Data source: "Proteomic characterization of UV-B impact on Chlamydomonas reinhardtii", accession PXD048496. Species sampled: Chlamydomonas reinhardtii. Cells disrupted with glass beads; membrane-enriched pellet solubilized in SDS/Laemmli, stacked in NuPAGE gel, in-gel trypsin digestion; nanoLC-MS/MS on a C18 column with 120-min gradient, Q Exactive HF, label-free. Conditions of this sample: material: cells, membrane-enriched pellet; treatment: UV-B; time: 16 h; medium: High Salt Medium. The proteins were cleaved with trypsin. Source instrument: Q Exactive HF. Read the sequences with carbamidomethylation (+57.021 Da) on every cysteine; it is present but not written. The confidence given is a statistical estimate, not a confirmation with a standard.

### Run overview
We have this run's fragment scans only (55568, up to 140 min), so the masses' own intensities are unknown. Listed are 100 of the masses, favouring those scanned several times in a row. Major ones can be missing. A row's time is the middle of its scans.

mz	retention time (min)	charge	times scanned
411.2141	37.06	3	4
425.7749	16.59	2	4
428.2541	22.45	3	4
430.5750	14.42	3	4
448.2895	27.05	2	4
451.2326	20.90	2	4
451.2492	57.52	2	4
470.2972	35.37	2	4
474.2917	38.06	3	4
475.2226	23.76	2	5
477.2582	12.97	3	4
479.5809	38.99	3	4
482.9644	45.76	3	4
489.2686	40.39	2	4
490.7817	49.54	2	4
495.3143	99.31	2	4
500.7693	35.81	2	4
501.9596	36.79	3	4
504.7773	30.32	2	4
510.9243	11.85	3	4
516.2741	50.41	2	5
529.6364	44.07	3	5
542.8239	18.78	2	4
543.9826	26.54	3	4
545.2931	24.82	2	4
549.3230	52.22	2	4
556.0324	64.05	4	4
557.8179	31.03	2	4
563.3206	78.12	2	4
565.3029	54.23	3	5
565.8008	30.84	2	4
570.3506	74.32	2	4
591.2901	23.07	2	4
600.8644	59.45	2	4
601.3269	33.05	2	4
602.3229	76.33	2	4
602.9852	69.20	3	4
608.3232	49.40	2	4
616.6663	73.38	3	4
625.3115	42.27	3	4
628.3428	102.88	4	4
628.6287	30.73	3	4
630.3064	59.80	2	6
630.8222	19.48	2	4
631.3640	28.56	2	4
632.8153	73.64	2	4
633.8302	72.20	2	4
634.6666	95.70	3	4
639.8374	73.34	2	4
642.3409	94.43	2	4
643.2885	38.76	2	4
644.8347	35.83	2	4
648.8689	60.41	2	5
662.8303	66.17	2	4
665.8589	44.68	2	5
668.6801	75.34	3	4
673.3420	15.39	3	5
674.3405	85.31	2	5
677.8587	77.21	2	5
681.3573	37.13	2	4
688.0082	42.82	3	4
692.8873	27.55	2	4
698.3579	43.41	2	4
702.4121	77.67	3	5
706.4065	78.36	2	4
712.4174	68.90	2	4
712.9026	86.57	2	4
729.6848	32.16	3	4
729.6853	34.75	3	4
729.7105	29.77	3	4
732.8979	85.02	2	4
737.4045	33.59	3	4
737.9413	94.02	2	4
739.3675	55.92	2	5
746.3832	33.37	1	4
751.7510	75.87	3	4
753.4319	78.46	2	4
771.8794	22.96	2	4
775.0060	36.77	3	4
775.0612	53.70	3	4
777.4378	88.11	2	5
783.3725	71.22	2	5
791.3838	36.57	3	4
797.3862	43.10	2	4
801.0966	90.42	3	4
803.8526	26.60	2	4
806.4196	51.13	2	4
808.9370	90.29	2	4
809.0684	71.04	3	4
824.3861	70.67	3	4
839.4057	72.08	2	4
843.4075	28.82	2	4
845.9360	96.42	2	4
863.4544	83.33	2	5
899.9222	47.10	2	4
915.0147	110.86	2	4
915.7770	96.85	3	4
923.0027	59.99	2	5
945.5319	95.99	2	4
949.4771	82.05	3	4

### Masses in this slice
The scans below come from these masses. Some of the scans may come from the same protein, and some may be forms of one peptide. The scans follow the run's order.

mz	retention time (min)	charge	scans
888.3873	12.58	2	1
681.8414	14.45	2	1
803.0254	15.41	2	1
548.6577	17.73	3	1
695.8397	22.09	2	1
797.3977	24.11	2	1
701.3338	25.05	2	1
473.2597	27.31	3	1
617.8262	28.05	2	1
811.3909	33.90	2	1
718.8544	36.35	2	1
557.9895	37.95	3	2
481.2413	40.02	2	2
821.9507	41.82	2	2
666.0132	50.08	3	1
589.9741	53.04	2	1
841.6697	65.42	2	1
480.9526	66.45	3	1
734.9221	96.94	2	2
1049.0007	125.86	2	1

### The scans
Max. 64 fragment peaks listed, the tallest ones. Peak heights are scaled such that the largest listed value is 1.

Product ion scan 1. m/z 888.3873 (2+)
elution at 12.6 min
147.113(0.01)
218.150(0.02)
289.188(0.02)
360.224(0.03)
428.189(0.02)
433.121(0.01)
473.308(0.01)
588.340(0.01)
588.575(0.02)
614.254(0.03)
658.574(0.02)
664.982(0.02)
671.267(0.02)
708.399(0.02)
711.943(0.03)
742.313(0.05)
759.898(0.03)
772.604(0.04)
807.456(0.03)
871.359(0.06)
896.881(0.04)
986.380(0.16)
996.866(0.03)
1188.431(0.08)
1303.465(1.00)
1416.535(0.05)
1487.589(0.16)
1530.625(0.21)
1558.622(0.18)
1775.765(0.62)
Proposed peptide: [Formyl]-RGGEGEGAEDSDDIAAAK
Confidence: favoured
Fragment assignments: 147.113: y1+, 218.150: y2+, 289.188: y3+, 360.224: y4+, 473.308: y5+, 588.340: y6+, 428.189: b4+, 614.254: b6+, 671.267: b7+, 742.313: b8+, 871.359: b9+, 986.380: b10+, 1188.431: b12+, 1303.465: b13+, 1416.535: b14+, 1487.589: b15+, 1558.622: b16+, 1530.625: a16+, 1775.765: prec+, 433.121: int DSDD

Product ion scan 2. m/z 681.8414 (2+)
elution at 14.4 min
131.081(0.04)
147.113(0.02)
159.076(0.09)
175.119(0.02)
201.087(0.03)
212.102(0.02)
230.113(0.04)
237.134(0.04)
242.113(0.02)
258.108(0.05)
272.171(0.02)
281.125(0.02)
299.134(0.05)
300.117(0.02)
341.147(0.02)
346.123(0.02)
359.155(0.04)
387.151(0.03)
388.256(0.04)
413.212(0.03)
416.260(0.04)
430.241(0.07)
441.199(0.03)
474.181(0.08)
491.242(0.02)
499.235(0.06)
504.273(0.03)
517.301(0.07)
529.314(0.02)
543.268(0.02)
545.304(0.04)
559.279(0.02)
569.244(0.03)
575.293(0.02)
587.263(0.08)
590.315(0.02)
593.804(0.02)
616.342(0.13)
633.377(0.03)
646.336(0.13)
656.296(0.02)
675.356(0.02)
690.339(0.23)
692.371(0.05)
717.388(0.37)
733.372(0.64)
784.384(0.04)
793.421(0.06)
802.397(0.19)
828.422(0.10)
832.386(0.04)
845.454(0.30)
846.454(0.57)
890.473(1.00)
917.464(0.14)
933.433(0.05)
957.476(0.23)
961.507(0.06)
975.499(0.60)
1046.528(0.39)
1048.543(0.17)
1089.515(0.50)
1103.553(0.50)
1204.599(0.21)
Proposed peptide: SATGAELSEEQIK
Confidence: secure
Fragment assignments: 147.113: y1+, 388.256: y3+, 517.301: y4+, 646.336: y5+, 733.372: y6+, 846.454: y7+, 975.499: y8+, 1046.528: y9+, 1103.553: y10+, 1204.599: y11+, 159.076: b2+, 957.476: y8-H2O+, 543.268: y10-H2O++, 593.804: y11-H2O++, 242.113: b3-H2O+, 299.134: b4-H2O+, 131.081: a2+, 201.087: int AE, 212.102: int ATG-H2O, 230.113: int ATG, 258.108: int EQ, 346.123: int SEE, 359.155: int TGAE, 387.151: int EEQ, 474.181: int SEEQ

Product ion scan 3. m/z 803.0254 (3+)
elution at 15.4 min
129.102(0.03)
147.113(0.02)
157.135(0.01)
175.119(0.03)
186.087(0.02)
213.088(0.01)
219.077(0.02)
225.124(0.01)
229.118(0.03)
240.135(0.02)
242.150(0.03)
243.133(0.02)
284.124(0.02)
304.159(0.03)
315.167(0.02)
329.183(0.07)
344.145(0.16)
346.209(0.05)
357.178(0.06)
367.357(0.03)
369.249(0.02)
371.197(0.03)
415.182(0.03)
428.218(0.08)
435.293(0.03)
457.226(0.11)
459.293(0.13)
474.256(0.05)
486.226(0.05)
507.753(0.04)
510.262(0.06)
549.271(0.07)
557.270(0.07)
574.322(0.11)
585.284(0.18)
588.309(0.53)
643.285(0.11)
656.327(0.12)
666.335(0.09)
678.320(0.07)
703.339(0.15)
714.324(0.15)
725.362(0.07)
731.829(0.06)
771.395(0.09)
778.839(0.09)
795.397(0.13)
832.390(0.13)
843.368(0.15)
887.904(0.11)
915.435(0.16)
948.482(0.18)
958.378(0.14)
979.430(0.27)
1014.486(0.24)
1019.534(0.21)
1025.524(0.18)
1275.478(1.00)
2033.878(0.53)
Proposed peptide: RGGEGEGAEDSDDIAAAKEAEAMK
Confidence: probable
Fragment assignments: 147.113: y1+, 549.271: y5+, 678.320: y6+, 948.482: y9+, 1019.534: y10+, 510.262: y10++, 725.362: y14++, 457.226: b5+, 643.285: b7+, 714.324: b8+, 843.368: b9+, 958.378: b10+, 1275.478: b13+, 129.102: y1-H2O+, 329.183: int AKE, 344.145: int DDI, 371.197: int DIAA, 415.182: int DDIA

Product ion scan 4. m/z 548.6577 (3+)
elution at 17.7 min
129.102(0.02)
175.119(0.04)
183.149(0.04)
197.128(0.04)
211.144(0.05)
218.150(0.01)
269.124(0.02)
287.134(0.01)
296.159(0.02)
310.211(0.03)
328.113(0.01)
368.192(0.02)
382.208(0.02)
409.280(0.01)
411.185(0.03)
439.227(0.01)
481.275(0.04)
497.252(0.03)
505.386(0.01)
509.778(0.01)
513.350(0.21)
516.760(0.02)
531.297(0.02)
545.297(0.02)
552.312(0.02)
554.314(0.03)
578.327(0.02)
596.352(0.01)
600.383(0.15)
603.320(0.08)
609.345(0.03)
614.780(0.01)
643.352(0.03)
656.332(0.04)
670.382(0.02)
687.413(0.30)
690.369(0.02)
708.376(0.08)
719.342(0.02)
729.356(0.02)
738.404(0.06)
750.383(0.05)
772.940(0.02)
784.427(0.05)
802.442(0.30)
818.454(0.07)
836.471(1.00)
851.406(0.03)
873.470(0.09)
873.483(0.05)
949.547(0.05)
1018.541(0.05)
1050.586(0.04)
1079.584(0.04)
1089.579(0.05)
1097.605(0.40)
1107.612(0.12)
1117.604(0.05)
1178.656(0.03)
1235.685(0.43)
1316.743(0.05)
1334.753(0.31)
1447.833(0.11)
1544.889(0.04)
Proposed peptide: VPLVGAGTIPHRVEAK
Confidence: secure
Fragment assignments: 218.150: y2+, 836.471: y7+, 949.547: y8+, 1050.586: y9+, 1107.612: y10+, 554.314: y10++, 1178.656: y11+, 1235.685: y12+, 1334.753: y13+, 1447.833: y14+, 1544.889: y15+, 772.940: y15++, 197.128: b2+, 310.211: b3+, 409.280: b4+, 129.102: y1-H2O+, 818.454: y7-H2O+, 609.345: y12-H2O++, 1316.743: y13-H2O+, 183.149: int PL-CO, 211.144: int PL, 287.134: int GAGT, 690.369: int PHRVEA

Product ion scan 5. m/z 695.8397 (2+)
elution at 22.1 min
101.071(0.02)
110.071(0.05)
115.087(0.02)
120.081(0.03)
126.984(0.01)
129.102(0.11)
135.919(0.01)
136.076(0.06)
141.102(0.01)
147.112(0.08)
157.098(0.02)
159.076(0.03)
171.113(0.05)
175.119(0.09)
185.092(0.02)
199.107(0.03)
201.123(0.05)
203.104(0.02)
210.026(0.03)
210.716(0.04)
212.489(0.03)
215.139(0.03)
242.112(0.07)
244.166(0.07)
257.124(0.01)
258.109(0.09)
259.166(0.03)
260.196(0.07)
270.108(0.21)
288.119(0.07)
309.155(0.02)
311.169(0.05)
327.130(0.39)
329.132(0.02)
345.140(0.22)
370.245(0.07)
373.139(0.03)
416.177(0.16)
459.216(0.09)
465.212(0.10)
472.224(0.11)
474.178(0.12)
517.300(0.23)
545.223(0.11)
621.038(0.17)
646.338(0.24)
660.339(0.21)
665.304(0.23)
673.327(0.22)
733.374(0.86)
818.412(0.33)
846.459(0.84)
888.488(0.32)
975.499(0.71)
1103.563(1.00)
Compared with scan 2, this peptide measures about 28.00 Da heavier. The peaks in common include that scan's y1+, y4+, y5+, y6+, y7+, y8+ and y10+.
Proposed peptide: [Formyl]-SATGAELSEEQIK
Confidence: probable
Fragment assignments: 147.112: y1+, 260.196: y2+, 517.300: y4+, 646.338: y5+, 733.374: y6+, 846.459: y7+, 975.499: y8+, 1103.563: y10+, 288.119: b3+, 345.140: b4+, 416.177: b5+, 545.223: b6+, 129.102: y1-H2O+, 370.245: y3-H2O+, 270.108: b3-H2O+, 327.130: b4-H2O+, 159.076: a2+, 201.123: int LS, 258.109: int EQ, 101.071: immonium Q

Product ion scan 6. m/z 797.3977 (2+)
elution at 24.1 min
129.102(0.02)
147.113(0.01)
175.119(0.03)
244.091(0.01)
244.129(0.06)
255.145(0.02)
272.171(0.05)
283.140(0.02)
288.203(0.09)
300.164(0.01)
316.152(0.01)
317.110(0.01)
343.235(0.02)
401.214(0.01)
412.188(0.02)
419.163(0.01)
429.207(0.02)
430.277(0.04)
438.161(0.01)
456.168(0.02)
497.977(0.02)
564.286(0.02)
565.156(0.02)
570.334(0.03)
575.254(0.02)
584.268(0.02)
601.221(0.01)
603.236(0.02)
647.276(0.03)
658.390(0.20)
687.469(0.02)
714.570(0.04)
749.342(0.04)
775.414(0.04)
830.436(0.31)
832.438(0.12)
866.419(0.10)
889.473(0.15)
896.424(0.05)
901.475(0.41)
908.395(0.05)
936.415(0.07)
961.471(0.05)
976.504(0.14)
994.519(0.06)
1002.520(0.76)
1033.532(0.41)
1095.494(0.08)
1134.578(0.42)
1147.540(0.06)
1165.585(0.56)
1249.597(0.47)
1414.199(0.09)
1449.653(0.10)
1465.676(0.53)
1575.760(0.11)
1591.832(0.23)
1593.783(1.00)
Proposed peptide: KGNEYTAGDVEAALR
Confidence: secure
Fragment assignments: 175.119: y1+, 288.203: y2+, 430.277: y4+, 658.390: y6+, 830.436: y8+, 901.475: y9+, 1002.520: y10+, 1165.585: y11+, 1465.676: y14+, 300.164: b3+, 429.207: b4+, 936.415: b9+, 283.140: b3-NH3+, 412.188: b4-NH3+, 272.171: a3+, 401.214: a4+, 1593.783: prec+, 244.091: int NE
Apparently also in the isolation window: SGVVDTGSGGSVVSDIR [z=2] - 244.129: b3+, 889.473: y9+, 976.504: y10+, 1033.532: y11+, 1134.578: y12+, 1249.597: y13+

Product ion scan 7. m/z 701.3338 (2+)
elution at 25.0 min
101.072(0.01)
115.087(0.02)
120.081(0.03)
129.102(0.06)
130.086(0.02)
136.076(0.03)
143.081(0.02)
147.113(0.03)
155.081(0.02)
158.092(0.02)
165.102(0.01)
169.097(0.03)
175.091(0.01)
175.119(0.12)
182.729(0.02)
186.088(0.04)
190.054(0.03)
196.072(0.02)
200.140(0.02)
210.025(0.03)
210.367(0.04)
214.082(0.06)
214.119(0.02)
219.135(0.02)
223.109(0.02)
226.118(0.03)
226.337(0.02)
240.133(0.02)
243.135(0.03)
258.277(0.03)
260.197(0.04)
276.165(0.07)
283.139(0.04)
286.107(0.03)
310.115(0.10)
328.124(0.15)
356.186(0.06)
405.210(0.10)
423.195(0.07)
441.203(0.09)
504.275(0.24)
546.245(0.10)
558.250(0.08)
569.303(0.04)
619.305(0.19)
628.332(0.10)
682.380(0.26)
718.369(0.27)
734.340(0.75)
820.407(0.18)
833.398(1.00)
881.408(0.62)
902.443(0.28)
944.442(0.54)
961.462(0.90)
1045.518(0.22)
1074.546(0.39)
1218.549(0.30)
Proposed peptide: [Formyl]-NANLQDVDVETR
Confidence: probable
Fragment assignments: 175.119: y1+, 276.165: y2+, 405.210: y3+, 504.275: y4+, 619.305: y5+, 718.369: y6+, 833.398: y7+, 961.462: y8+, 1074.546: y9+, 214.082: b2+, 328.124: b3+, 441.203: b4+, 158.092: y1-NH3+, 944.442: y8-NH3+, 196.072: b2-H2O+, 310.115: b3-H2O+, 423.195: b4-H2O+, 186.088: a2+, 101.072: immonium Q

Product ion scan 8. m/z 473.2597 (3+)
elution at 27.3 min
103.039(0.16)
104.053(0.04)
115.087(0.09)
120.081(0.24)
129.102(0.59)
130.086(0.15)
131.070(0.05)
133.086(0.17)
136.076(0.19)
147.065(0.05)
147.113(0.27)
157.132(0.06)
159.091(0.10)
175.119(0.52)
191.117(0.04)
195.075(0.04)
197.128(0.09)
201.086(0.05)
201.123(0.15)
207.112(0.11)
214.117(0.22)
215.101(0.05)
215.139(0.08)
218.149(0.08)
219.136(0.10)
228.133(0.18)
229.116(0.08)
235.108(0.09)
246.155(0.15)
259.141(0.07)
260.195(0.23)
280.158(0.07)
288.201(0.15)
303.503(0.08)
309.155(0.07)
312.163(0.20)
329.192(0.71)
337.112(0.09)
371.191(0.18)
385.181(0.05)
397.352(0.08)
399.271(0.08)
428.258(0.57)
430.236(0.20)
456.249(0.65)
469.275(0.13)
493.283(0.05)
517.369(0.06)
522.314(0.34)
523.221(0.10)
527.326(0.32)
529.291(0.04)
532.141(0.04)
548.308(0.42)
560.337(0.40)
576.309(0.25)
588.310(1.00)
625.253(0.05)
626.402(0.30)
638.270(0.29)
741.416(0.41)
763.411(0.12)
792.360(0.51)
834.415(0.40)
Proposed peptide: GVMFNKDVVVPGR
Confidence: secure
Fragment assignments: 175.119: y1+, 329.192: y3+, 428.258: y4+, 527.326: y5+, 626.402: y6+, 741.416: y7+, 792.360: b7+, 312.163: y3-NH3+, 129.102: a2+, 104.053: immonium M, 120.081: immonium F

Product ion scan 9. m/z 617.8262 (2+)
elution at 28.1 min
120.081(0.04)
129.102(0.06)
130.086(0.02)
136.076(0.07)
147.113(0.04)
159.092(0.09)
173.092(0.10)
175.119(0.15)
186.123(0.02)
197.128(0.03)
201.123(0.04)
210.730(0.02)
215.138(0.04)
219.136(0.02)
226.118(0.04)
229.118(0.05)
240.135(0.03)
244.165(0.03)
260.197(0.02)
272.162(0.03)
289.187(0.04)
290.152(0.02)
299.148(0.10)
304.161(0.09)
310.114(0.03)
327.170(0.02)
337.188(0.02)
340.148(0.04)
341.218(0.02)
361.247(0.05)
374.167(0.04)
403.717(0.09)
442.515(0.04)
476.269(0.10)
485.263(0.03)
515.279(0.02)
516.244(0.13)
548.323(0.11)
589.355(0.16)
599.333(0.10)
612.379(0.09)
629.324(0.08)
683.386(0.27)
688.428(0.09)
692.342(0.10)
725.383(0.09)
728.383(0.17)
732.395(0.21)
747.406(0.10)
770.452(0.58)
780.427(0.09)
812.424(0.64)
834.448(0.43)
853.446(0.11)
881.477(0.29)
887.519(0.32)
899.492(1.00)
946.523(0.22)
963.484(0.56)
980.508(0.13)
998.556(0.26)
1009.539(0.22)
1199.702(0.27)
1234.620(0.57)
Proposed peptide: TAVESAQM[Oxidation]LLR
Confidence: secure
Fragment assignments: 175.119: y1+, 548.323: y4+, 747.406: y6+, 834.448: y7+, 963.484: y8+, 173.092: b2+, 272.162: b3+, 612.379: y5-CH4SO+, 770.452: y7-CH4SO+, 899.492: y8-CH4SO+, 244.165: a3+

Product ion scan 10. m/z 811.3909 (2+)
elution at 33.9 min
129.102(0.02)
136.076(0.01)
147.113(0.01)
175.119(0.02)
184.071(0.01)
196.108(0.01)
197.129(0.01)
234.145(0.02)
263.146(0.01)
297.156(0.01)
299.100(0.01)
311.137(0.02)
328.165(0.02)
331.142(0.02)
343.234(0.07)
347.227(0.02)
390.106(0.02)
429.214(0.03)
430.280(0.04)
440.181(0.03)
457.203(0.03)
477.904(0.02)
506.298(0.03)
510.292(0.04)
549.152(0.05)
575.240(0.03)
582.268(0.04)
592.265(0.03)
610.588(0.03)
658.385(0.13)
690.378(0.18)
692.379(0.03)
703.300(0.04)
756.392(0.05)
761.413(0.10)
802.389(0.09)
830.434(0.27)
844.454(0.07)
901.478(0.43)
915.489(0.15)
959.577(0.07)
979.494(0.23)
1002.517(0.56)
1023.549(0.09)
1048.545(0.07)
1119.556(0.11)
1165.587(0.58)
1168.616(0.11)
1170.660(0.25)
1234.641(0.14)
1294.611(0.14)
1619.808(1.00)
Against scan 6, the neutral mass is about 27.99 Da heavier. The peaks in common include scan 6's y1+, y4+, y6+, y8+, y9+, y10+ and y11+. Moved by the same mass: scan 6's b4+ to 457.203.
Proposed peptide: [Formyl]-KGNEYTAGDVEAALR
Confidence: favoured
Also possible: K[Formyl]GNEYTAGDVEAALR - outside chance
The fragments leave the site open.
Fragment assignments (first sequence): 175.119: y1+, 430.280: y4+, 658.385: y6+, 830.434: y8+, 901.478: y9+, 1002.517: y10+, 1165.587: y11+, 1294.611: y12+, 328.165: b3+, 457.203: b4+, 756.392: y7-NH3+, 196.108: b2-H2O+, 311.137: b3-NH3+, 440.181: b4-NH3+, 703.300: b6-H2O+, 129.102: a1+, 802.389: prec-H2O++, 136.076: immonium Y

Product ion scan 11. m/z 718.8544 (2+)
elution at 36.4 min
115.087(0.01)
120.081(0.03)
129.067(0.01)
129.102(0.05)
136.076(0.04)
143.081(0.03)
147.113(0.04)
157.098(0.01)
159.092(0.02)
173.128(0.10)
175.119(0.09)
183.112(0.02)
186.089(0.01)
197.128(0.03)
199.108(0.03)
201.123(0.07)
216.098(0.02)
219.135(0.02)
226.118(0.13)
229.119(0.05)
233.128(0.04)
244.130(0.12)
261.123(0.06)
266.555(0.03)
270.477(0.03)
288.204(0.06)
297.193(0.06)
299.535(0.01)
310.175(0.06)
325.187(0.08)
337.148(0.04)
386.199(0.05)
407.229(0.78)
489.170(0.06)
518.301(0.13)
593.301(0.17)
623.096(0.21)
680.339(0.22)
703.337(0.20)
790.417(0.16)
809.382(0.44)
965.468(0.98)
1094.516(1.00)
Proposed peptide: AATVEGVESWPYK
Confidence: secure
Fragment assignments: 147.113: y1+, 310.175: y2+, 407.229: y3+, 680.339: y5+, 809.382: y6+, 965.468: y8+, 1094.516: y9+, 143.081: b2+, 244.130: b3+, 129.102: y1-H2O+, 226.118: b3-H2O+, 325.187: b4-H2O+, 115.087: a2+, 157.098: int GV, 173.128: int TV-CO, 183.112: int TV-H2O, 201.123: int TV, 229.119: int VE, 233.128: int PY-CO, 261.123: int PY, 136.076: immonium Y, 159.092: immonium W

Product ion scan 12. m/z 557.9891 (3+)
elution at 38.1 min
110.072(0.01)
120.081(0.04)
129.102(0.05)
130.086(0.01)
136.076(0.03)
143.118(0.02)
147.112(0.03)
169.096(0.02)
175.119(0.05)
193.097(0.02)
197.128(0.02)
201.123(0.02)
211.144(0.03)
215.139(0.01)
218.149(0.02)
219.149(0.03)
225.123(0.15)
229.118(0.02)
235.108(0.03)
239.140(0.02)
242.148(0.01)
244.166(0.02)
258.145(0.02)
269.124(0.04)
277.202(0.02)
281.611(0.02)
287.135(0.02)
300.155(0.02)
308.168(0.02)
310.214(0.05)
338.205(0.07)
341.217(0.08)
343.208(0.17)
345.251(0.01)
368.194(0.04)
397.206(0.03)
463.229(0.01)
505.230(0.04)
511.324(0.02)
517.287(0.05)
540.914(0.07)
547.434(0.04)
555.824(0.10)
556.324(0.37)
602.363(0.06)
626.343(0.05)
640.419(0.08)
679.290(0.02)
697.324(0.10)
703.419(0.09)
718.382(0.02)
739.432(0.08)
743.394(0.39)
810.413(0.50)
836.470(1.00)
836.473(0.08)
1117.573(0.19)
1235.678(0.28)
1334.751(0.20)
Relative to scan 4, the neutral mass is about 27.99 Da heavier. The peaks in common include scan 4's y2+, y12+ and y13+. Moved by the same mass: that scan's b2+ to 225.123, b3+ to 338.205.
Proposed peptide: [Formyl]-VPLVGAGTIPHRVEAK
Confidence: probable
Fragment assignments: 147.112: y1+, 218.149: y2+, 602.363: y5+, 739.432: y6+, 1235.678: y12+, 1334.751: y13+, 225.123: b2+, 338.205: b3+, 836.473: b9+, 129.102: y1-H2O+, 130.086: y1-NH3+, 201.123: y2-NH3+, 517.287: y9-NH3++, 197.128: a2+, 310.214: a3+, 287.135: int GAGT, 300.155: int VEA, 341.217: int LVGA, 110.072: immonium H

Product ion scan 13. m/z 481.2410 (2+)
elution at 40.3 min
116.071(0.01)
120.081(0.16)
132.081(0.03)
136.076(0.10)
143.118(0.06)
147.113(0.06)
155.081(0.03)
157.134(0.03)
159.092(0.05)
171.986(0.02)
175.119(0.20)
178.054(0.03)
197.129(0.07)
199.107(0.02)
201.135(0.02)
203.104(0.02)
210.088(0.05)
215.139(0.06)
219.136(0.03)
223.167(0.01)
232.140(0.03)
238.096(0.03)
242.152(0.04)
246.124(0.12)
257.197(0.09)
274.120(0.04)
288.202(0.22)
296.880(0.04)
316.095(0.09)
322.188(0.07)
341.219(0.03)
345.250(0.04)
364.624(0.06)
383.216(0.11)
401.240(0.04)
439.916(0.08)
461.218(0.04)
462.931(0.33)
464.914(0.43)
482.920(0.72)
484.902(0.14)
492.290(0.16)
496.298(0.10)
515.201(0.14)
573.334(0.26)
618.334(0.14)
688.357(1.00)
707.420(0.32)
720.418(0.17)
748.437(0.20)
Proposed peptide: SWDGLDLR
Confidence: uncertain
Fragment assignments: 175.119: y1+, 288.202: y2+, 573.334: y5+, 688.357: y6+, 274.120: b2+, 246.124: a2+, 159.092: immonium W

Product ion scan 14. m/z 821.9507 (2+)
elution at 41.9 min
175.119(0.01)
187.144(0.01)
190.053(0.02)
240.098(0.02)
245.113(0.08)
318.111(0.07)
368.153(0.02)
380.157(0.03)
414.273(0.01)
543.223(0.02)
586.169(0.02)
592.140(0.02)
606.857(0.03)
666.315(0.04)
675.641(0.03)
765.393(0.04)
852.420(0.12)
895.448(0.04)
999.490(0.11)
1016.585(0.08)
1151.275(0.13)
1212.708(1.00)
Proposed peptide: [Acetyl]-M[Oxidation]QLPVTVLNANTKR
Confidence: probable
Fragment assignments: 175.119: y1+, 1016.585: y9+, 1212.708: y11+, 606.857: y11++, 190.053: b1+, 318.111: b2+

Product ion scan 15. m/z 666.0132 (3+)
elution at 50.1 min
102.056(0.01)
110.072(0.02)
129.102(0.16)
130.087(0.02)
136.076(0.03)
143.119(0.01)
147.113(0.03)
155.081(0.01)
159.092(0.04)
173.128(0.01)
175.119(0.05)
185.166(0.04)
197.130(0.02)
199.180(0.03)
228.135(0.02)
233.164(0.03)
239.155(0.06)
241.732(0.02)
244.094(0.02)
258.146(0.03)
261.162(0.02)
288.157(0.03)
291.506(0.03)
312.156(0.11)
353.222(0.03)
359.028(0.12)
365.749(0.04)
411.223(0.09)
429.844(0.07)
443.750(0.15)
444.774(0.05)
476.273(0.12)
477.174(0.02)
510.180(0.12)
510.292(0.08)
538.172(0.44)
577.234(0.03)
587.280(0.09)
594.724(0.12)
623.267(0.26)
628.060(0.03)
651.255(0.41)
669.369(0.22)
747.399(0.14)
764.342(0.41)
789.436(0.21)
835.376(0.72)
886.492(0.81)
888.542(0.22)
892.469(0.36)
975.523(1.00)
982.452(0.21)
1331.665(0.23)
Proposed peptide: [Gln->pyro-Glu]-QCEHILAFKPDVVVTEK
Confidence: secure
Fragment assignments: 147.113: y1+, 476.273: y4+, 789.436: y7+, 886.492: y8+, 443.750: y8++, 538.172: b4+, 651.255: b5+, 764.342: b6+, 835.376: b7+, 982.452: b8+, 129.102: y1-H2O+, 130.087: y1-NH3+, 258.146: y2-H2O+, 510.180: a4+, 312.156: int PDV, 411.223: int PDVV, 510.292: int PDVVV, 102.056: immonium E, 110.072: immonium H

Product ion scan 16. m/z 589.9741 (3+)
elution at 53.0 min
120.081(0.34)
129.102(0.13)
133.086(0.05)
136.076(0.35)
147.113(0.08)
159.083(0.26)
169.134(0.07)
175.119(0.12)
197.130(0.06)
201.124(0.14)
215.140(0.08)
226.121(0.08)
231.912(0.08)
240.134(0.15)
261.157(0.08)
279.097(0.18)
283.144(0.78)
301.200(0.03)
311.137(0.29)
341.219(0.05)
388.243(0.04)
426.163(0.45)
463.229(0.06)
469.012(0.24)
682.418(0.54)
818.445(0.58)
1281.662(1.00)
Proposed peptide: unidentified

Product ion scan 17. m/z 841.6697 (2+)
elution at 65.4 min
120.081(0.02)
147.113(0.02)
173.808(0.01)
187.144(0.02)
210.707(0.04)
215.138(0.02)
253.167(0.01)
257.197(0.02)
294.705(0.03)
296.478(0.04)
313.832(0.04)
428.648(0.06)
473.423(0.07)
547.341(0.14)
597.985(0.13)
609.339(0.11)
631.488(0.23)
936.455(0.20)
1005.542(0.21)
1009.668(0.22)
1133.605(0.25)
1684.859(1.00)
Proposed peptide: no reliable match

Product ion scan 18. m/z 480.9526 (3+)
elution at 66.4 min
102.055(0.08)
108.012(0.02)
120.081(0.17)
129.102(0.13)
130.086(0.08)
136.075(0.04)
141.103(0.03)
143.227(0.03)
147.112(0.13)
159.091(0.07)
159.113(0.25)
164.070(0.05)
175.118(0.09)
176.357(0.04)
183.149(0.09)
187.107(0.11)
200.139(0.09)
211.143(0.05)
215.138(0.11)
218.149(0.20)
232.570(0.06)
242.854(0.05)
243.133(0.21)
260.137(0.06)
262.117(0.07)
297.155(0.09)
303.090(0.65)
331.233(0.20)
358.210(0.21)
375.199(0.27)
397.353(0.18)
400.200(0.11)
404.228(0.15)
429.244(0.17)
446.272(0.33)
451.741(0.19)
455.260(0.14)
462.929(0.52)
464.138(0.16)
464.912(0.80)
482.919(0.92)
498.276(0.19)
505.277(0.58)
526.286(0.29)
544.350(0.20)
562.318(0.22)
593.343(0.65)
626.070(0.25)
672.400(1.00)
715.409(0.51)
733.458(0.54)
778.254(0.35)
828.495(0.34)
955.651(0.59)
Proposed peptide: SVLELAGVQNVLAK
Confidence: secure
Fragment assignments: 147.112: y1+, 218.149: y2+, 331.233: y3+, 544.350: y5+, 672.400: y6+, 828.495: y8+, 187.107: b2+, 129.102: y1-H2O+, 130.086: y1-NH3+, 200.139: y2-H2O+, 159.113: a2+, 455.260: int QNVL, 102.055: immonium E
Apparently also in the isolation window: KFLGFEPITWAK [z=3] - 404.228: y3+, 446.272: b4+, 505.277: y4+, 593.343: b5+, 715.409: y6+

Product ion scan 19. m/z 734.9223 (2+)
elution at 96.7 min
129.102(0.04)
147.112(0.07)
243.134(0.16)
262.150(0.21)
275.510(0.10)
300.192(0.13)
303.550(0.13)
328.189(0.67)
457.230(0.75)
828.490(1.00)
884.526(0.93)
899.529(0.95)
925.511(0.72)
Proposed peptide: [Formyl]-SVLELAGVQNVLAK
Confidence: uncertain
Fragment assignments: 147.112: y1+, 828.490: y8+, 899.529: y9+, 328.189: b3+, 457.230: b4+, 925.511: b9+, 129.102: y1-H2O+, 300.192: a3+, 243.134: int LE

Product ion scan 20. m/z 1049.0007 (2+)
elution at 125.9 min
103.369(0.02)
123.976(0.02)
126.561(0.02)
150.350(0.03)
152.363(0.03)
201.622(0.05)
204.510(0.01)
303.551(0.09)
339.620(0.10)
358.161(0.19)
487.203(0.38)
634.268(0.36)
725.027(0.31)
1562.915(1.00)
Proposed peptide: [Formyl]-DTIEFLLEDFDIENEVK
Confidence: uncertain
Fragment assignments: 358.161: b3+, 487.203: b4+, 634.268: b5+

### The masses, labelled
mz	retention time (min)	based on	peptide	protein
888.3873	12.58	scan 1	[Formyl]-RGGEGEGAEDSDDIAAAK (uncertain)	Uncharacterized protein (A8J8M5), if the peptide is right
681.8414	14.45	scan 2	SATGAELSEEQIK	Uncharacterized protein (A8J8M5)
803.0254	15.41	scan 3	RGGEGEGAEDSDDIAAAKEAEAMK	Uncharacterized protein (A8J8M5)
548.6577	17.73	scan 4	VPLVGAGTIPHRVEAK	Uncharacterized protein (A8J8M5)
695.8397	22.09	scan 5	[Formyl]-SATGAELSEEQIK	Uncharacterized protein (A8J8M5)
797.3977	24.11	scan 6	KGNEYTAGDVEAALR	Uncharacterized protein (A8J8M5)
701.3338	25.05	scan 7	[Formyl]-NANLQDVDVETR	Uncharacterized protein (A8J8M5)
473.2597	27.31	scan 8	GVMFNKDVVVPGR	T-complex protein 1 subunit gamma (A8II42)
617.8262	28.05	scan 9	TAVESAQM[Oxidation]LLR	T-complex protein 1 subunit gamma (A8II42)
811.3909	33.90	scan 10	[Formyl]-KGNEYTAGDVEAALR (uncertain)	Uncharacterized protein (A8J8M5), if the peptide is right
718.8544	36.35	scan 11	AATVEGVESWPYK	T-complex protein 1 subunit gamma (A8II42)
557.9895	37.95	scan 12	[Formyl]-VPLVGAGTIPHRVEAK	Uncharacterized protein (A8J8M5)
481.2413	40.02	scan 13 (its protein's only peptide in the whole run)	SWDGLDLR (only a guess)	Fatty acid desaturase domain-containing protein (A0A2K3DQ46), if the peptide is right (rests on one peptide)
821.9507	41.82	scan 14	[Acetyl]-M[Oxidation]QLPVTVLNANTKR	T-complex protein 1 subunit gamma (A8II42)
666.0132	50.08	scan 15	[Gln->pyro-Glu]-QCEHILAFKPDVVVTEK	T-complex protein 1 subunit gamma (A8II42)
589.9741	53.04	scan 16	unassigned	-
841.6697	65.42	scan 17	unassigned	-
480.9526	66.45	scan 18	SVLELAGVQNVLAK	Uncharacterized protein (A8J8M5)
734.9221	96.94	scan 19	[Formyl]-SVLELAGVQNVLAK (only a guess)	Uncharacterized protein (A8J8M5), if the peptide is right
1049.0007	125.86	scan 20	[Formyl]-DTIEFLLEDFDIENEVK (only a guess)	Uncharacterized protein (A8J8M5), if the peptide is right

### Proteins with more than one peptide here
- Scans 2, 3, 4, 5, 6, 7, 12 and 18: 6 peptides of Uncharacterized protein (CHLRE_16g659950v5, A8J8M5). These scans cover residues 74-88, 148-171, 250-261, 348-360, 576-591 and 616-629 of its 673 residues. Scans 1, 10, 19 and 20 may belong here too.
- Scans 8, 9, 11, 14 and 15: 5 peptides of T-complex protein 1 subunit gamma (CHLRE_10g443250v5, A8II42). These scans cover residues 1-14, 215-227, 277-293, 425-437 and 507-517 of its 555 residues.